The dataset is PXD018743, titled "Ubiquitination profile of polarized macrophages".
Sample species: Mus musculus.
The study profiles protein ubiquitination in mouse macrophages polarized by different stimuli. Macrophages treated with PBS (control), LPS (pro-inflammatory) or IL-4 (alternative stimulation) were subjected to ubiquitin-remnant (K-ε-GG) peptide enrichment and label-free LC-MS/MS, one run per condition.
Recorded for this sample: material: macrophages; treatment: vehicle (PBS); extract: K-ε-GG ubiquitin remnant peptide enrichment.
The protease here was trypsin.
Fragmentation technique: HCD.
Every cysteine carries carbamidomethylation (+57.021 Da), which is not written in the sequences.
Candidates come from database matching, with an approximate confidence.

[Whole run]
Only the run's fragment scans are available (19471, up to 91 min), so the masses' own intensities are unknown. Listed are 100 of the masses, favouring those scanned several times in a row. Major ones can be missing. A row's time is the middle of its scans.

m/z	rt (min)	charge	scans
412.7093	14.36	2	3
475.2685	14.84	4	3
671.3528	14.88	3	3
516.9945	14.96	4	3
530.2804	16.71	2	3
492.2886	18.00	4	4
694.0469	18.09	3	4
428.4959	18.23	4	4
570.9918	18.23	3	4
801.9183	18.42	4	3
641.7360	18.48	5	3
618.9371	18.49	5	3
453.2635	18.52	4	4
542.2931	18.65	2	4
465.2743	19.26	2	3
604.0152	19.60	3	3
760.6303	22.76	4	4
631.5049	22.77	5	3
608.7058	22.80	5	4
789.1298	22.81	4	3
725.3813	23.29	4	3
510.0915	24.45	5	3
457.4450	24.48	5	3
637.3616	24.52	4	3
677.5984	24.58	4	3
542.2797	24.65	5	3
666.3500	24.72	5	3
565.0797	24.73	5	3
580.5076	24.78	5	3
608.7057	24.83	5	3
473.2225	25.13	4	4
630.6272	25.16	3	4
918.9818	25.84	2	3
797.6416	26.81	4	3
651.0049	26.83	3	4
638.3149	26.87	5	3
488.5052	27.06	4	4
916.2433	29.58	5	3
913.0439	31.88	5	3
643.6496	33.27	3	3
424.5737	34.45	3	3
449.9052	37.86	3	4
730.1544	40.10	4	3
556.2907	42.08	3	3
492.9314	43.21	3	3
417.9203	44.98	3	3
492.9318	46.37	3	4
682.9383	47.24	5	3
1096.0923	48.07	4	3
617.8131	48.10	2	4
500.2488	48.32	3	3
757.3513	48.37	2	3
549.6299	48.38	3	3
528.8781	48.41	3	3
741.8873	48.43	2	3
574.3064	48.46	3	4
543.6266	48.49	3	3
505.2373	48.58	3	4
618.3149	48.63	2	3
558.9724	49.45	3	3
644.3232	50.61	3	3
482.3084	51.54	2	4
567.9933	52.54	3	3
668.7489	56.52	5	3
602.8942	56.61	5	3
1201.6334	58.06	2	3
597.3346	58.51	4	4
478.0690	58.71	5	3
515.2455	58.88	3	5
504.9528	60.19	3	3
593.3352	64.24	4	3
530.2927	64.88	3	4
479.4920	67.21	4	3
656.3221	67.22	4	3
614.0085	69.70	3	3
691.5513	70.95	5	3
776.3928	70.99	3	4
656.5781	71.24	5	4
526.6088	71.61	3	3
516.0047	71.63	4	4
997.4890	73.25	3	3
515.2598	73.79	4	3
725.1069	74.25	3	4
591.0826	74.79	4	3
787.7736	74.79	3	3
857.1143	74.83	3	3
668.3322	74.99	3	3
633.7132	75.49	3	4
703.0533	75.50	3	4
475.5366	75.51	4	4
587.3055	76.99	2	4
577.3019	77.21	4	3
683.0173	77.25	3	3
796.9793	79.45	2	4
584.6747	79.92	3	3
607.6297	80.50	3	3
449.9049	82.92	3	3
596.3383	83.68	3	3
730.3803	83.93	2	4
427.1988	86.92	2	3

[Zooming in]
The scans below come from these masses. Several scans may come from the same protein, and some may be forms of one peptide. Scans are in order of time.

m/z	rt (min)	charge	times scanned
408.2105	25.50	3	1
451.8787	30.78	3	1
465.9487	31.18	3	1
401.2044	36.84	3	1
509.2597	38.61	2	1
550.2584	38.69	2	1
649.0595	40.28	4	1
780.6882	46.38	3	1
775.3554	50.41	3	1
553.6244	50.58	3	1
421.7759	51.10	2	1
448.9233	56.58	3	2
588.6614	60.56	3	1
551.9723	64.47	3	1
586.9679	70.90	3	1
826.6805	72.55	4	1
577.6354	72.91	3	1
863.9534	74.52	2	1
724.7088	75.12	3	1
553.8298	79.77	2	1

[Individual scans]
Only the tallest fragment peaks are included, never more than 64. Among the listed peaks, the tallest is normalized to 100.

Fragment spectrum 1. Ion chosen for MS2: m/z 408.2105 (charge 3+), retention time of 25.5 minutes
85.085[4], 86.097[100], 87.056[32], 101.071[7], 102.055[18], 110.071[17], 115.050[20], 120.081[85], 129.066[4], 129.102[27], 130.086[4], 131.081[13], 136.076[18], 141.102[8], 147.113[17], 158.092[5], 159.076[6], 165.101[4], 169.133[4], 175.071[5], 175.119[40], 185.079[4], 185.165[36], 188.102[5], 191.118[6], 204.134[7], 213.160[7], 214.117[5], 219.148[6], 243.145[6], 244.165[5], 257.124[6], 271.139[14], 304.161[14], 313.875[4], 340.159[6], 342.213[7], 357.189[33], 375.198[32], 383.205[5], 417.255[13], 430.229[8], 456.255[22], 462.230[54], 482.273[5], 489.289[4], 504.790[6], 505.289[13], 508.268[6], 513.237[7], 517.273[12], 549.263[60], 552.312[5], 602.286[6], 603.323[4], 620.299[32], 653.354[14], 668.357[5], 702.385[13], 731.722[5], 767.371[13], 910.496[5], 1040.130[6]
Assigned peaks: y1 +R 175.119; y2 +E 304.161; y3 +A 375.198; y3(2+) 188.102; y4 +S 462.230; y5 +S 549.263; y6 +A 620.299; y7 +F 767.371; b2 +NK(gg) 357.189; b3 +V 456.255; b4 +F 603.323; y1-NH3 158.092; y6-H2O 602.286; b2-NH3 340.159; a1 87.056; AS-CO internal 131.081; AS internal 159.076; SS internal 175.071; K(gg)V internal 342.213; imm(E) 102.055; imm(F) 120.081
Putative peptide: NK(gg)VFASSAER
P(correct): 99%

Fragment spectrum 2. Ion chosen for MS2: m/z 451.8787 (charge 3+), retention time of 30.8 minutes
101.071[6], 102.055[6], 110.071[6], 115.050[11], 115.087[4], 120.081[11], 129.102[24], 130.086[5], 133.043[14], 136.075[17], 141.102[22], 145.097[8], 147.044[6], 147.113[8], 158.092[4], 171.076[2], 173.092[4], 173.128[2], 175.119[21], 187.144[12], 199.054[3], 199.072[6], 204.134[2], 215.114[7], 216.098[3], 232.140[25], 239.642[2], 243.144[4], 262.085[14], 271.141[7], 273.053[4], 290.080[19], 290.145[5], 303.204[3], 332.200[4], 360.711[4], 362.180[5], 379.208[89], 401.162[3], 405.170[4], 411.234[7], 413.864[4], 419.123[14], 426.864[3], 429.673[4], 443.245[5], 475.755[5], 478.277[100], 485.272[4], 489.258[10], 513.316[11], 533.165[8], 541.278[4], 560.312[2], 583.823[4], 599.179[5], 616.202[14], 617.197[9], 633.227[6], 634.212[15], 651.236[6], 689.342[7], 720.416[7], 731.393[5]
Assigned peaks: y1 +R 175.119; y2 +G 232.140; y3 +F 379.208; y4 +V 478.277; y4(2+) 239.642; y5 +K(gg) 720.416; y5(2+) 360.711; y6(2+) +T 411.234; b2 +CE 290.080; b3 +E 419.123; b4 +N 533.165; b5 +T 634.212; y1-NH3 158.092; y2-NH3 215.114; y3-NH3 362.180; b5-H2O 616.202; b6-H2O(2+) 429.673; a1 133.043; a2 262.085; NT internal 216.098; imm(E) 102.055; imm(F) 120.081
Putative peptide: CEENTK(gg)VFGR
P(correct): 99%

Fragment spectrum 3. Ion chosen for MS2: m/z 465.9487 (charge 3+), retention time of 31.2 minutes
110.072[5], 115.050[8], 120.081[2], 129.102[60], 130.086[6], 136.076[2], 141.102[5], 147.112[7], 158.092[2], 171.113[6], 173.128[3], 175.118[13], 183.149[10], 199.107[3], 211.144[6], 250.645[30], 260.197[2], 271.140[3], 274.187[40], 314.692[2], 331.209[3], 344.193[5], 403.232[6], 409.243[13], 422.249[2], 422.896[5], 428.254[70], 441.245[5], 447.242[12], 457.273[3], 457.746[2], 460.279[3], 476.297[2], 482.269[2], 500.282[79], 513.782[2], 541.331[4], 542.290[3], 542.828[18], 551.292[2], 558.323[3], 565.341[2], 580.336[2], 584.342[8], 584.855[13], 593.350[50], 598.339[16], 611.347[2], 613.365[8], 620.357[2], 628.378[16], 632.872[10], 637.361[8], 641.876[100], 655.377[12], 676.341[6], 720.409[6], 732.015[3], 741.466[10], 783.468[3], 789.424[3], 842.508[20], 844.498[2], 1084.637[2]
Assigned peaks: y1 +R 175.118; y2 +V 274.187; y3 +E 403.232; y4 +P 500.282; y4(2+) 250.645; y5 +K 628.378; y5(2+) 314.692; y6 +L 741.466; y7 +T 842.508; y8 +K(gg) 1084.637; y8(2+) 542.828; y9(2+) +T 593.350; y10(2+) +P 641.876; y10(3+) 428.254; b2 +LP 211.144; b5 +TK(gg)T 655.377; y1-NH3 158.092; y4-H2O 482.269; y5-NH3 611.347; y9-H2O(2+) 584.342; y10-H2O(2+) 632.872; b5-H2O 637.361; a2 183.149; PT-CO internal 171.113; PT internal 199.107; TK(gg) internal 344.193; PTK(gg) internal 441.245; K(gg)TL internal 457.273; PTK(gg)T internal 542.290; TK(gg)TL internal 558.323; PTK(gg)TLK internal 783.468
Putative peptide: LPTK(gg)TLKPEVR
P(correct): 99%

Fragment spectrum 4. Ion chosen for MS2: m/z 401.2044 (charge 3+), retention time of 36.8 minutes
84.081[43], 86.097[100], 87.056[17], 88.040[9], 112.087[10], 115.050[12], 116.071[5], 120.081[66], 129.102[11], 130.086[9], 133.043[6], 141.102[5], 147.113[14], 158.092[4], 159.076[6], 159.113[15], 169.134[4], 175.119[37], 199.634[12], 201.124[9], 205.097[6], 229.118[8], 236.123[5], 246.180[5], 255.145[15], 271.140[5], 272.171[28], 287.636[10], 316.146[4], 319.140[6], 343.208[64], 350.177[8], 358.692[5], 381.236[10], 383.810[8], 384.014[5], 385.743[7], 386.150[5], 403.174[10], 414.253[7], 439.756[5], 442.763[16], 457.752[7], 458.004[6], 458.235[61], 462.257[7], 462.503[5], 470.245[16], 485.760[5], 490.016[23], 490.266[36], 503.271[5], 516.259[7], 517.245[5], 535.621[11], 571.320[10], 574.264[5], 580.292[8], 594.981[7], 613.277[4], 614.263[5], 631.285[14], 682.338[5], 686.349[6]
Assigned peaks: y1 +R 175.119; y2 +P 272.171; y3 +A 343.208; y4 +D 458.235; y5 +I 571.320; y6 +D 686.349; b2 +CK(gg) 403.174; b3 +L 516.259; b4 +D 631.285; b4(2+) 316.146; y1-NH3 158.092; y2-NH3 255.145; b2-NH3 386.150; b4-H2O 613.277; b4-NH3 614.263; a1 133.043; LD-CO internal 201.124; LD internal 229.118; imm(L/I) 86.097; imm(D) 88.040; imm(R-NH3) 112.087
Putative peptide: CK(gg)LDIDAPR
P(correct): 99%

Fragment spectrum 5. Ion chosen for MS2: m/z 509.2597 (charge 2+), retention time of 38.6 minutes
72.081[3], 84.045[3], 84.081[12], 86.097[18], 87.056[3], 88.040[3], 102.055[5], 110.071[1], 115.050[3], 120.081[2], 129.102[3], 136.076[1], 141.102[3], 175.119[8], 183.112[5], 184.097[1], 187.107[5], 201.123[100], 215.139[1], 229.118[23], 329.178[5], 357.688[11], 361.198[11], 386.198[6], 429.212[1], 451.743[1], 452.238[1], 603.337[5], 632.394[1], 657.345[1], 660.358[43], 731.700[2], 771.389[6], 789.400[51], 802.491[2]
Assigned peaks: y1 +R 175.119; y2 +W 361.198; y3 +K(gg) 603.337; y4 +G 660.358; y5 +E 789.400; y6(2+) +L 451.743; b2 +DL 229.118; y5-H2O 771.389; y5-H2O(2+) 386.198; a1 88.040; a2 201.123; EGK(gg) internal 429.212; imm(E-H2O) 84.045; imm(L/I) 86.097; imm(E) 102.055
Putative peptide: DLEGK(gg)WR
P(correct): 99%

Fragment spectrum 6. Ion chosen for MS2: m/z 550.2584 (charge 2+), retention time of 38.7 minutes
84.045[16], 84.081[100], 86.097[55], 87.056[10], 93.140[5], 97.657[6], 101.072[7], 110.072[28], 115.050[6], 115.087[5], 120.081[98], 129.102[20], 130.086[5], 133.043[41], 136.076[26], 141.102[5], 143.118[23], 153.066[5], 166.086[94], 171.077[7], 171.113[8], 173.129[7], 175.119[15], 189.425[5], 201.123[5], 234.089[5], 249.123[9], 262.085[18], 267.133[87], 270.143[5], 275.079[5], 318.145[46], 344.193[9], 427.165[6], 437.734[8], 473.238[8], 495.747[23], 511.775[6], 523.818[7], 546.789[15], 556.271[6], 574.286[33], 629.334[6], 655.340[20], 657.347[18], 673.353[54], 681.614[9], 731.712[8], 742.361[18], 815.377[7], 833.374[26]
Assigned peaks: y1 +F 166.086; y2 +T 267.133; y3 +C 427.165; b2 +K(gg)T 344.193; b3 +E 473.238; b4 +T 574.286; b5 +V 673.353; b6 +C 833.374; y2-H2O 249.123; b4-H2O 556.271; b5-H2O 655.340; b6-H2O 815.377; TV-CO internal 173.129; TV internal 201.123; CT-CO internal 234.089; CT internal 262.085; imm(E-H2O) 84.045; imm(F) 120.081; imm(C(cam)) 133.043
Putative peptide: K(gg)TETVCTF
P(correct): 99%

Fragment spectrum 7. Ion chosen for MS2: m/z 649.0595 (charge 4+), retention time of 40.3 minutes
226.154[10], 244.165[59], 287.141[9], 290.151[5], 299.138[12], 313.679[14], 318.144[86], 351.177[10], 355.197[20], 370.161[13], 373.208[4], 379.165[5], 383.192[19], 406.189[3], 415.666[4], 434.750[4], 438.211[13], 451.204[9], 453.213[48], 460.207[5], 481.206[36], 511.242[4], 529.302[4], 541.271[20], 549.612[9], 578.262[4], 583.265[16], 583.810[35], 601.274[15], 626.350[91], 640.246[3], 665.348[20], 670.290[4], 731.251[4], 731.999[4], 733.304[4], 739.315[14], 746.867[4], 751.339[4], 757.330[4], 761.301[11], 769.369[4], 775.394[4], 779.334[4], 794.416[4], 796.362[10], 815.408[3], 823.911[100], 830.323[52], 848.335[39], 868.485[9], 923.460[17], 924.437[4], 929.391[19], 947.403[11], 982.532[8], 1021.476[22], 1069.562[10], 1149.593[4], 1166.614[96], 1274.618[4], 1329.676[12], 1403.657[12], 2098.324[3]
Assigned peaks: y2 +PK 244.165; y3 +E 373.208; y5 +GV 529.302; y6 +P 626.350; y6(2+) 313.679; y7 +K(gg) 868.485; y7(2+) 434.750; y8 +N 982.532; y9 +S 1069.562; y10 +P 1166.614; y10(2+) 583.810; y11 +Y 1329.676; y11(2+) 665.348; y12(2+) +Y 746.867; y13(2+) +G 775.394; y14(2+) +P 823.911; y14(3+) 549.612; b3 +VNH 351.177; b4 +S 438.211; b5 +Y 601.274; b6 +C 761.301; b7 +S 848.335; b8 +V 947.403; y2-H2O 226.154; y3-H2O 355.197; y10-NH3 1149.593; y14-NH3(2+) 815.408; b5-H2O 583.265; b7-H2O 830.323; b7-H2O(2+) 415.666; b8-H2O 929.391; a6 733.304; PGY internal 318.144; PGVE internal 383.192; PGYY internal 481.206; PSNK(gg) internal 541.271; PGYYP internal 578.262
Putative peptide: VNHSYCSVPGYYPSNK(gg)PGVEPK
P(correct): 99%

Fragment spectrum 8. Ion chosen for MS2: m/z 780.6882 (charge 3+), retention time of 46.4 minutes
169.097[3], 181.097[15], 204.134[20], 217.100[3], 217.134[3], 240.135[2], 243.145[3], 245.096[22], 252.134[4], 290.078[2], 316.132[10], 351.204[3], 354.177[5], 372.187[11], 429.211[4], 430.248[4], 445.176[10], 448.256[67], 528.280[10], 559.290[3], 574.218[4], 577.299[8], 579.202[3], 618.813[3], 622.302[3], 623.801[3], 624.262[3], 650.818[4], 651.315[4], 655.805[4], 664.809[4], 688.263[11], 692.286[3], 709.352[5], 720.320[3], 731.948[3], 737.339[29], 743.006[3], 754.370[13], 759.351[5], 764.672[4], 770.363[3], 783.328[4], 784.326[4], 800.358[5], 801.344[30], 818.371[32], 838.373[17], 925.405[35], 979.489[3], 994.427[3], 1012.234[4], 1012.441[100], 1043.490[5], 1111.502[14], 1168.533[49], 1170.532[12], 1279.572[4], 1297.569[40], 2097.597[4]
Assigned peaks: y2 +GK 204.134; y3 +F 351.204; y4 +P 448.256; y5 +E 577.299; y6 +C 737.339; y7 +T 838.373; y8 +S 925.405; y9 +S 1012.441; y10 +V 1111.502; y11 +G 1168.533; y12 +E 1297.569; y13(2+) +K(gg) 770.363; b2 +M(ox)P 245.096; b3 +A 316.132; b4 +E 445.176; b5 +E 574.218; b6 +N 688.263; b7 +L 801.344; b8 +K(gg) 1043.490; b11(2+) +EGV 664.809; y4-H2O 430.248; y5-H2O 559.290; y9-H2O 994.427; y12-H2O 1279.572; b2-CH4SO 181.097; b3-CH4SO 252.134; b6-CH4SO 624.262; b7-H2O 783.328; b7-NH3 784.326; b8-CH4SO 979.489; b11-H2O(2+) 655.805; a2 217.100; prec-CH4SO(3+) 759.351; prec(2+) 1170.532; PA internal 169.097; K(gg)E-H2O internal 354.177; K(gg)E internal 372.187; K(gg)EG internal 429.211; K(gg)EGV internal 528.280
Putative peptide: M(ox)PAEENLK(gg)EGVSSTCEPFGK
P(correct): 99%

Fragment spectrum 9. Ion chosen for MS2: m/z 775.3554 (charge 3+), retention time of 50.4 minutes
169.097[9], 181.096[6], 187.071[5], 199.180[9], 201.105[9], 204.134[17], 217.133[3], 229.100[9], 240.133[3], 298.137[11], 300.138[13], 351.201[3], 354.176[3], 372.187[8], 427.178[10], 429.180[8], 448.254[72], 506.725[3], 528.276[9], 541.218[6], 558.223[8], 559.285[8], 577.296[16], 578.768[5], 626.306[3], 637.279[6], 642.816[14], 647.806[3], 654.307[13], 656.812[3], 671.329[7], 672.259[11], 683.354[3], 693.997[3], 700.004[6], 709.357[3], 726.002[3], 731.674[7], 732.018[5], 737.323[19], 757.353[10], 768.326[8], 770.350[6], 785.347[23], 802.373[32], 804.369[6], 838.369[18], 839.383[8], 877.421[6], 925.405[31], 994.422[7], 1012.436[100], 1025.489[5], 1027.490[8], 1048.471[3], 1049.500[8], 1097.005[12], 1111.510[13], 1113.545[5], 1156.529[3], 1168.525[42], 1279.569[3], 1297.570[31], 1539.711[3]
Relative to scan 8, this peptide measures about 16.00 Da lighter. Recurring here: that scan's y6, y7, y8, y9, y10, y11, y12 and y13(2+). Moved by the same mass: scan 8's b2 to 229.100, b3 to 300.138, b4 to 429.180, b5 to 558.223, b6 to 672.259.
Assigned peaks: y2 +GK 204.134; y3 +F 351.201; y4 +P 448.254; y5 +E 577.296; y6 +C 737.323; y7 +T 838.369; y8 +S 925.405; y9 +S 1012.436; y9(2+) 506.725; y10 +V 1111.510; y11 +G 1168.525; y12 +E 1297.570; y13 +K(gg) 1539.711; y13(2+) 770.350; y18(2+) 1048.471; y19(2+) +P 1097.005; y19(3+) 731.674; b2 +MP 229.100; b3 +A 300.138; b4 +E 429.180; b5 +E 558.223; b6 +N 672.259; b7 +L 785.347; b8 +K(gg) 1027.490; b9 +E 1156.529; b9(2+) 578.768; b11(2+) +GV 656.812; y5-H2O 559.285; y9-H2O 994.422; y12-H2O 1279.569; b7-NH3 768.326; b11-H2O(2+) 647.806; a2 201.105; a7 757.353; PA internal 169.097; EG internal 187.071; PAE internal 298.137; K(gg)E-H2O internal 354.176; K(gg)E internal 372.187; PAEE internal 427.178; K(gg)EGV internal 528.276; PAEENL internal 654.307
Putative peptide: MPAEENLK(gg)EGVSSTCEPFGK
P(correct): 99%

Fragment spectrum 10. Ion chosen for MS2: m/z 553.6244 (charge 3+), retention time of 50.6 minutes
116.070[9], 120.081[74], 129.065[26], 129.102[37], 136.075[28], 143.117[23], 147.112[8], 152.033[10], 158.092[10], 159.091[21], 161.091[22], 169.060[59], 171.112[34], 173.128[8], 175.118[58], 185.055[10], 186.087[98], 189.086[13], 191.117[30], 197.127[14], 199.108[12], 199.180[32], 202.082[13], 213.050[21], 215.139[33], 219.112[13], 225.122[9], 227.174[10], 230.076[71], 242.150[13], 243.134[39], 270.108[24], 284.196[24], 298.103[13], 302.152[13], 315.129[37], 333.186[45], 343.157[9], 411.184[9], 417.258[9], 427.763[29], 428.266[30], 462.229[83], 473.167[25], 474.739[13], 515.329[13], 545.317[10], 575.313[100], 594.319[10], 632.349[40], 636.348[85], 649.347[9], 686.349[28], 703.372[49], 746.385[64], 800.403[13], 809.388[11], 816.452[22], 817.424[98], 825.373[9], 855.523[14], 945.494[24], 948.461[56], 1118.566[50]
Assigned peaks: y1 +R 175.118; y2 +K(gg) 417.258; y3 +Q 545.317; y4 +S 632.349; y5 +N 746.385; y6 +A 817.424; y7 +M 948.461; y7(2+) 474.739; y9 +GL 1118.566; b2 +GQ 186.087; b3 +E 315.129; y6-NH3 800.403; b2-NH3 169.060; b3-NH3 298.103; b4-NH3 411.184; a2 158.092; LIG internal 284.196; GLM internal 302.152
Putative peptide: GQELIGLMANSQK(gg)R
P(correct): 99%

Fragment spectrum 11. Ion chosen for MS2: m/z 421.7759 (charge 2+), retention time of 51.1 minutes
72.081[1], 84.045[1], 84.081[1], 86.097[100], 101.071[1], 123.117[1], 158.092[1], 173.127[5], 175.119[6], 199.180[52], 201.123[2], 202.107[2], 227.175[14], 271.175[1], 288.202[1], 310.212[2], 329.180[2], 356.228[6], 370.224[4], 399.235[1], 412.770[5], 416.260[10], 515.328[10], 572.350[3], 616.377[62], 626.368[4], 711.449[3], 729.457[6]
Assigned peaks: y1 +R 175.119; y2 +L 288.202; y3 +Q 416.260; y4 +V 515.328; y5 +T 616.377; y6 +L 729.457; b2 +LL 227.175; y1-NH3 158.092; y2-NH3 271.175; y3-NH3 399.235; y6-H2O 711.449; y6-H2O(2+) 356.228; b3-H2O 310.212; a2 199.180; prec-H2O(2+) 412.770; TV-CO internal 173.127; TV internal 201.123; TVQ internal 329.180; imm(V) 72.081; imm(Q-NH3) 84.045; imm(L/I) 86.097; imm(Q) 101.071
Putative peptide: LLTVQLR
P(correct): 98%

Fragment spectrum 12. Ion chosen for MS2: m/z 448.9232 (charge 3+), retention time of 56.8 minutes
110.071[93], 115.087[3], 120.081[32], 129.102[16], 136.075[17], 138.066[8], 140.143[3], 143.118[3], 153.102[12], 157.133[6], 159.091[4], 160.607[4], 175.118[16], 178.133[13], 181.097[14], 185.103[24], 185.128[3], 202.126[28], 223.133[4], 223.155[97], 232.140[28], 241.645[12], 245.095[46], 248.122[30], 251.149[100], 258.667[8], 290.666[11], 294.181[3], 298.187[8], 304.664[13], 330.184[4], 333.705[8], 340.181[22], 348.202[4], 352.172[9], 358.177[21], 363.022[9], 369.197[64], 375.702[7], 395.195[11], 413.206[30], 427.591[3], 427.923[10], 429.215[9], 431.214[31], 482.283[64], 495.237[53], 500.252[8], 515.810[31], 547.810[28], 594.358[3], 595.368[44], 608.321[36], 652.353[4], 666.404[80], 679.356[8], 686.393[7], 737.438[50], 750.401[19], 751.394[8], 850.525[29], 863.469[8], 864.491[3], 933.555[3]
Assigned peaks: y1 +R 175.118; y2 +G 232.140; y3 +H 369.197; y3(2+) 185.103; y4 +L 482.283; y4(2+) 241.645; y5 +L 595.368; y5(2+) 298.187; y6 +A 666.404; y6(2+) 333.705; y7 +A 737.438; y8 +I 850.525; y10(2+) +PM(ox) 547.810; b2 +HL 251.149; b3 +P 348.202; b4 +M(ox) 495.237; b4(2+) 248.122; b5 +I 608.321; b5(2+) 304.664; b6 +A 679.356; b6(2+) 340.181; b7 +A 750.401; b7(2+) 375.702; y3-NH3 352.172; y9-CH4SO 933.555; y10-CH4SO(2+) 515.810; b7-CH4SO 686.393; a2 223.155; prec-CH4SO(3+) 427.591; IA-CO internal 157.133; IA internal 185.128; PM(ox) internal 245.095; LPM(ox) internal 358.177; PM(ox)IA internal 429.215; PM(ox)IAA internal 500.252; imm(H) 110.071
Putative peptide: HLPM(ox)IAALLHGR
P(correct): 99%

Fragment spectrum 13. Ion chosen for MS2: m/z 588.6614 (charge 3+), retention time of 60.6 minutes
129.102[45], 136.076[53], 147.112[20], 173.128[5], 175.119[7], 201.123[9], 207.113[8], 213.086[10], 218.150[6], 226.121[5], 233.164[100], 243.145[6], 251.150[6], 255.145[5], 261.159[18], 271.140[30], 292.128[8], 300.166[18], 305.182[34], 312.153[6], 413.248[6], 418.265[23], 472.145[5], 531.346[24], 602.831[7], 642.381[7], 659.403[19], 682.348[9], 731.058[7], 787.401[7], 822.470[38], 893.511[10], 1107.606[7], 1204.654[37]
Assigned peaks: y1 +K 147.112; y2 +A 218.150; y3 +S 305.182; y4 +I 418.265; y5 +L 531.346; y6 +Q 659.403; y7 +Y 822.470; y8 +A 893.511; y10 +DV 1107.606; y11 +P 1204.654; y11(2+) 602.831; b2 +FI 261.159; y1-H2O 129.102; y2-NH3 201.123; y6-NH3 642.381; b2-H2O 243.145; b3-H2O 300.166; a2 233.164; PD internal 213.086; YQ internal 292.128; PDV internal 312.153; IGK(gg) internal 413.248; imm(Y) 136.076
Putative peptide: FIGK(gg)PDVAYQLISAK
P(correct): 99%

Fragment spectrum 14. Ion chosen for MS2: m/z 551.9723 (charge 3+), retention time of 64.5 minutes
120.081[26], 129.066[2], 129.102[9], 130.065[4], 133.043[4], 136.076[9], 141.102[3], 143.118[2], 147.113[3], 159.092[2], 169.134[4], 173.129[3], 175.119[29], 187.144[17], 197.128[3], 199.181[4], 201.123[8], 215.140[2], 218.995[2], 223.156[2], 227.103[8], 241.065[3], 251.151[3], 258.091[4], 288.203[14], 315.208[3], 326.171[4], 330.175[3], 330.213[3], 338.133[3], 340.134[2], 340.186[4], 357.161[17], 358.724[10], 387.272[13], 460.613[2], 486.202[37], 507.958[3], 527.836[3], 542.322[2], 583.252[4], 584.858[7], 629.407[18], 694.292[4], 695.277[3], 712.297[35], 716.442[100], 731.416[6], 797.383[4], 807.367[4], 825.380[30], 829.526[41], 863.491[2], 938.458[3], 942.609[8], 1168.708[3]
Assigned peaks: y1 +R 175.119; y2 +L 288.203; y3 +V 387.272; y4 +K(gg) 629.407; y4(2+) 315.208; y5 +S 716.442; y5(2+) 358.724; y6 +I 829.526; y7 +L 942.609; y9 +PE 1168.708; y9(2+) 584.858; b2 +CP 258.091; b3 +V 357.161; b4 +E 486.202; b5 +P 583.252; b6 +E 712.297; b7 +L 825.380; b8 +I 938.458; b6-H2O 694.292; b7-H2O 807.367; a1 133.043; a7 797.383; PV-CO internal 169.134; IS-CO internal 173.129; PV internal 197.128; IS internal 201.123; EP internal 227.103; PVE internal 326.171; SK(gg) internal 330.175; PEL internal 340.186
Putative peptide: CPVEPELISK(gg)VLR
P(correct): 99%

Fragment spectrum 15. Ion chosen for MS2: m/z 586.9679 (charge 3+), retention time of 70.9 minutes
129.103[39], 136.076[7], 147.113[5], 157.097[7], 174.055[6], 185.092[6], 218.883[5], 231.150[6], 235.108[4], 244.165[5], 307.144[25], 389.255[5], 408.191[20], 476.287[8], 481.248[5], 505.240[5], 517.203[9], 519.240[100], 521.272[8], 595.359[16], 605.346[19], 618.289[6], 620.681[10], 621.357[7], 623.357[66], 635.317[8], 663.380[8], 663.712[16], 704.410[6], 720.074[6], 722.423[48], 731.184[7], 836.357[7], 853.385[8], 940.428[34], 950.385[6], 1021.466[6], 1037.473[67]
Assigned peaks: y1 +K 147.113; y2 +C 307.144; y3 +T 408.191; y4 +L 521.272; y5 +N 635.317; y6 +W(diox) 853.385; y7 +S 940.428; y8 +P 1037.473; y8(2+) 519.240; b3 +KLF 389.255; b4 +S 476.287; b5 +F 623.357; b6 +V 722.423; y1-H2O 129.103; y5-NH3 618.289; y6-NH3 836.357; b5-H2O 605.346; b6-H2O 704.410; a5 595.359; PS-CO internal 157.097; PS internal 185.092; FS internal 235.108; FSFV internal 481.248; PSW(diox)N internal 517.203
Putative peptide: KLFSFVPSW(diox)NLTCK
P(correct): 90%

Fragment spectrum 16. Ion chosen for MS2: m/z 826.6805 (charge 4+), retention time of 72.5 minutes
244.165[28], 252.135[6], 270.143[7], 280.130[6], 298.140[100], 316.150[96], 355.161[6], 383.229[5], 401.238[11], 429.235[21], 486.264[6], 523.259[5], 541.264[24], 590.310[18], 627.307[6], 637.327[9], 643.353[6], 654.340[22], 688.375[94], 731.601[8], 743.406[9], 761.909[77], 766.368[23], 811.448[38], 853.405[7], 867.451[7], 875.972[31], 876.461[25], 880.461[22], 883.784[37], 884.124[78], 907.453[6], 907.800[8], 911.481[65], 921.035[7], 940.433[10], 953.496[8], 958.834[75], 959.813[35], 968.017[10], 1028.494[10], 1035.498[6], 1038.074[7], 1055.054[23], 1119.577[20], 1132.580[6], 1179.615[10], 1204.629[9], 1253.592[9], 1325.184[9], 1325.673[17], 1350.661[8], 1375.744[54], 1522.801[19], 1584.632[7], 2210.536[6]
Assigned peaks: y2 +PK 244.165; y5 +GAN 486.264; y8 +GSL 743.406; y9 +H 880.461; y11 +GK(gg) 1179.615; y11(2+) 590.310; y13 +PV 1375.744; y13(2+) 688.375; y14 +F 1522.801; y14(2+) 761.909; y15(2+) +V 811.448; y16(2+) +E 875.972; y17(2+) +A 911.481; y18(2+) +L 968.017; y20(2+) +SS 1055.054; y21(2+) +E 1119.577; y23(2+) +GL 1204.629; y26(2+) +PGS 1325.184; y26(3+) 883.784; b3 +ESV 316.150; b4 +L 429.235; b7 +PGA 654.340; b29(3+) 958.834; y16-NH3(2+) 867.451; b3-H2O 298.140; b15-H2O 1350.661; a4 401.238; PGSGLE internal 541.264; y26(3+) 13C 884.124
Putative peptide: ESVLPGAPGSGLESSLAEVFPVGK(gg)HGSLGANPK isolated at M+1
P(correct): 99%

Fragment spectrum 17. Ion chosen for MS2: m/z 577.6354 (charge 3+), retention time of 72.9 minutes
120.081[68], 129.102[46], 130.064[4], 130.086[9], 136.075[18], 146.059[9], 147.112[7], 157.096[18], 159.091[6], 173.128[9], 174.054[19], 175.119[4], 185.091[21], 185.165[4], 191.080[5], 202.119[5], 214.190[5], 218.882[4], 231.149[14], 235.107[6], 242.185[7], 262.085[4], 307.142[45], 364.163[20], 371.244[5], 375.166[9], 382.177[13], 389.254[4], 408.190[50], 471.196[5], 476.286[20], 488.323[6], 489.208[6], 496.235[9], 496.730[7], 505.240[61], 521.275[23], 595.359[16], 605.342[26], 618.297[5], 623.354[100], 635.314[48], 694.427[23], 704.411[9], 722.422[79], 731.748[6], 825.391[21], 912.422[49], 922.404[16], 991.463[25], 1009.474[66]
Compared with scan 15, the neutral mass is about 28.00 Da lighter. Shared peaks include that scan's b4, b5, b6, y1, y2, y3, y4 and y5. Moved by the same mass, divided by the ion's charge: that scan's y6 to 825.391, y7 to 912.422, y8 to 1009.474, y8(2+) to 505.240.
Assigned peaks: y1 +K 147.112; y2 +C 307.142; y3 +T 408.190; y4 +L 521.275; y5 +N 635.314; y6 +W(kyn) 825.391; y7 +S 912.422; y8 +P 1009.474; y8(2+) 505.240; b2 +KL 242.185; b3 +F 389.254; b4 +S 476.286; b5 +F 623.354; b6 +V 722.422; y1-H2O 129.102; y1-NH3 130.086; y8-H2O 991.463; y8-H2O(2+) 496.235; y8-NH3(2+) 496.730; b3-H2O 371.244; b5-H2O 605.342; b6-H2O 704.411; a2 214.190; a5 595.359; a6 694.427; PS-CO internal 157.096; PS internal 185.091; FS internal 235.107; TC internal 262.085; FSF-H2O internal 364.163; PSW(kyn) internal 375.166; FSF internal 382.177; PSW(kyn)N internal 489.208; imm(F) 120.081; imm(W) 159.091
Putative peptide: KLFSFVPSW(kyn)NLTCK
P(correct): 90%

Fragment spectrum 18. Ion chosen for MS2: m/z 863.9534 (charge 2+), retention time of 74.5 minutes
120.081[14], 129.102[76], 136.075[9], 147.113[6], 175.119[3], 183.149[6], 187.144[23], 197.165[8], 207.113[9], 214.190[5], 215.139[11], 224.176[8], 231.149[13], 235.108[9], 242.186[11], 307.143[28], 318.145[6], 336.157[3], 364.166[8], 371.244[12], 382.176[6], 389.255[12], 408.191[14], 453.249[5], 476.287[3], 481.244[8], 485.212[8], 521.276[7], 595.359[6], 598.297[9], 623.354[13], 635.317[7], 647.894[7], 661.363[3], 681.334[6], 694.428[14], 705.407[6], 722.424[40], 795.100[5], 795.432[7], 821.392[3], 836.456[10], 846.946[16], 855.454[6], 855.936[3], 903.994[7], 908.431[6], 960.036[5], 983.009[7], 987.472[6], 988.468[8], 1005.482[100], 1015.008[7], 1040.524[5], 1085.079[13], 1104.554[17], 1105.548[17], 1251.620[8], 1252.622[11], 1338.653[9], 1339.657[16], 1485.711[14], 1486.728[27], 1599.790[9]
Relative to scan 17, the neutral mass is about 3.99 Da lighter. The peaks in common include that scan's b4, b5, b6, y1, y2, y3, y4 and y5. Shifted by that mass: scan 17's y6 to 821.392, y7 to 908.431, y8 to 1005.482.
Assigned peaks: y1 +K 147.113; y2 +C 307.143; y3 +T 408.191; y4 +L 521.276; y5 +N 635.317; y6 +W 821.392; y7 +S 908.431; y8 +P 1005.482; y9 +V 1104.554; y10 +F 1251.620; y11 +S 1338.653; y12 +F 1485.711; b2 +KL 242.186; b3 +F 389.255; b4 +S 476.287; b5 +F 623.354; b6 +V 722.424; y1-H2O 129.102; y8-H2O 987.472; b2-H2O 224.176; b3-H2O 371.244; a2 214.190; a5 595.359; a6 694.428; LT-CO internal 187.144; FS-CO internal 207.113; LT internal 215.139; FS internal 235.108; FSF-H2O internal 364.166; FSF internal 382.176; FSFV internal 481.244; PSWN internal 485.212; PSWNL internal 598.297; imm(F) 120.081; y9 13C 1105.548; y10 13C 1252.622
Putative peptide: KLFSFVPSWNLTCK
P(correct): 99%

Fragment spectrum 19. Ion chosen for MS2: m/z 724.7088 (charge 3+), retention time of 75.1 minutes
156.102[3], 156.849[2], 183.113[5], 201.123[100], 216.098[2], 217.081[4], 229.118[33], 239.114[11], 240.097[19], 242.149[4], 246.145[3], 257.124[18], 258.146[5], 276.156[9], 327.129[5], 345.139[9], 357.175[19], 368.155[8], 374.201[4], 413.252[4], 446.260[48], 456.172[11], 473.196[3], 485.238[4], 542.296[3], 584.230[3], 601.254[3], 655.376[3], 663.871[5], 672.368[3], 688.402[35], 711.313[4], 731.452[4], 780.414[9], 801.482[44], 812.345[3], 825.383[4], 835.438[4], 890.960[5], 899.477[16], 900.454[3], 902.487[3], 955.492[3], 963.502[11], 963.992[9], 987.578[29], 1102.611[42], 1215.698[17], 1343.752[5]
Assigned peaks: y2 +EK 276.156; y4 +GL 446.260; y5 +K(gg) 688.402; y6 +L 801.482; y8 +SV 987.578; y9 +D 1102.611; y10 +L 1215.698; y11 +Q 1343.752; y11(2+) 672.368; y13(2+) +SE 780.414; b2 +DL 229.118; b3 +Q 357.175; b4 +Q 485.238; y2-H2O 258.146; y11-NH3(2+) 663.871; y14-H2O(2+) 835.438; y15-H2O(2+) 899.477; y16-H2O(2+) 963.502; y16-NH3(2+) 963.992; b7-NH3 812.345; a2 201.123; QS internal 216.098; SE internal 217.081; LQ internal 242.149; QQ internal 257.124; QSE-H2O internal 327.129; QSE internal 345.139; LK(gg)G internal 413.252; QQSE internal 473.196; K(gg)GLE internal 542.296
Putative peptide: DLQQQSEQLDSVLK(gg)GLEK
P(correct): 99%

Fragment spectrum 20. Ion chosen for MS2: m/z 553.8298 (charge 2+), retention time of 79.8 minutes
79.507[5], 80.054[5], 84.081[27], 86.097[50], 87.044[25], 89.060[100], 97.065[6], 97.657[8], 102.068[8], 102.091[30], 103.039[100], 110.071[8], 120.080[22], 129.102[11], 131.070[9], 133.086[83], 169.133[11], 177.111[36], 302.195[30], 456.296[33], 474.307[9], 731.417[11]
Assigned peaks: no assignments
Putative peptide: unknown

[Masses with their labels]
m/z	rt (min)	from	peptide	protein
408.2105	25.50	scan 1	NK(gg)VFASSAER	Snap47
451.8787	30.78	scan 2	CEENTK(gg)VFGR	Sec14l1
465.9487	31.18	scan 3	LPTK(gg)TLKPEVR	Pias4
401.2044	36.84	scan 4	CK(gg)LDIDAPR	Sec14l1
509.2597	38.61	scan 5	DLEGK(gg)WR	Fabp5
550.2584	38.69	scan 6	K(gg)TETVCTF	Fabp5
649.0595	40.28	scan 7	VNHSYCSVPGYYPSNK(gg)PGVEPK	Pias4
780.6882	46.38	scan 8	M(ox)PAEENLK(gg)EGVSSTCEPFGK	Snap47
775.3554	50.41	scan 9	MPAEENLK(gg)EGVSSTCEPFGK	Snap47
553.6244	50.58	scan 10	GQELIGLMANSQK(gg)R	Snap47
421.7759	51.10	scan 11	LLTVQLR	Pycard
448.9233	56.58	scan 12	HLPM(ox)IAALLHGR	Ints1
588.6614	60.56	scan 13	FIGK(gg)PDVAYQLISAK	Snap47
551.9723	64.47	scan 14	CPVEPELISK(gg)VLR	Ints1
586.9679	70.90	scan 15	KLFSFVPSW(diox)NLTCK	Pycard
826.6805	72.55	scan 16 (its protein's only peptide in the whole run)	ESVLPGAPGSGLESSLAEVFPVGK(gg)HGSLGANPK isolated at M+1	Tigar (rests on one peptide)
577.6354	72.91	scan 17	KLFSFVPSW(kyn)NLTCK	Pycard
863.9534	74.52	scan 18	KLFSFVPSWNLTCK	Pycard
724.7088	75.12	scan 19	DLQQQSEQLDSVLK(gg)GLEK	Snap47
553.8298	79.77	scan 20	unknown	-

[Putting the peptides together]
- Scans 1, 8, 9, 10, 13 and 19: 5 peptides of Synaptosomal-associated protein 47 (Snap47, Q8R570). These scans cover residues 119-132, 139-156, 186-205, 271-285 and 312-321 of its 413 residues.
- Scans 2 and 4: 2 peptides of SEC14-like protein 1 (Sec14l1, A8Y5H7). These scans cover residues 59-67 and 378-387 of its 715 residues.
- Scans 3 and 7: 2 peptides of E3 SUMO-protein ligase PIAS4 (Pias4, Q9JM05). These scans cover residues 115-125 and 209-230 of its 507 residues.
- Scans 5 and 6: 2 peptides of Fatty acid-binding protein 5 (Fabp5, Q05816). These scans cover residues 6-12 and 82-89 of its 135 residues.
- Scans 11, 15, 17 and 18: 2 peptides of Apoptosis-associated speck-like protein containing a CARD (Pycard, Q9EPB4). These scans cover residues 27-33 and 159-172 of its 193 residues.
- Scans 12 and 14: 2 peptides of Integrator complex subunit 1 (Ints1, Q6P4S8). These scans cover residues 1536-1548 and 1885-1896 of its 2195 residues.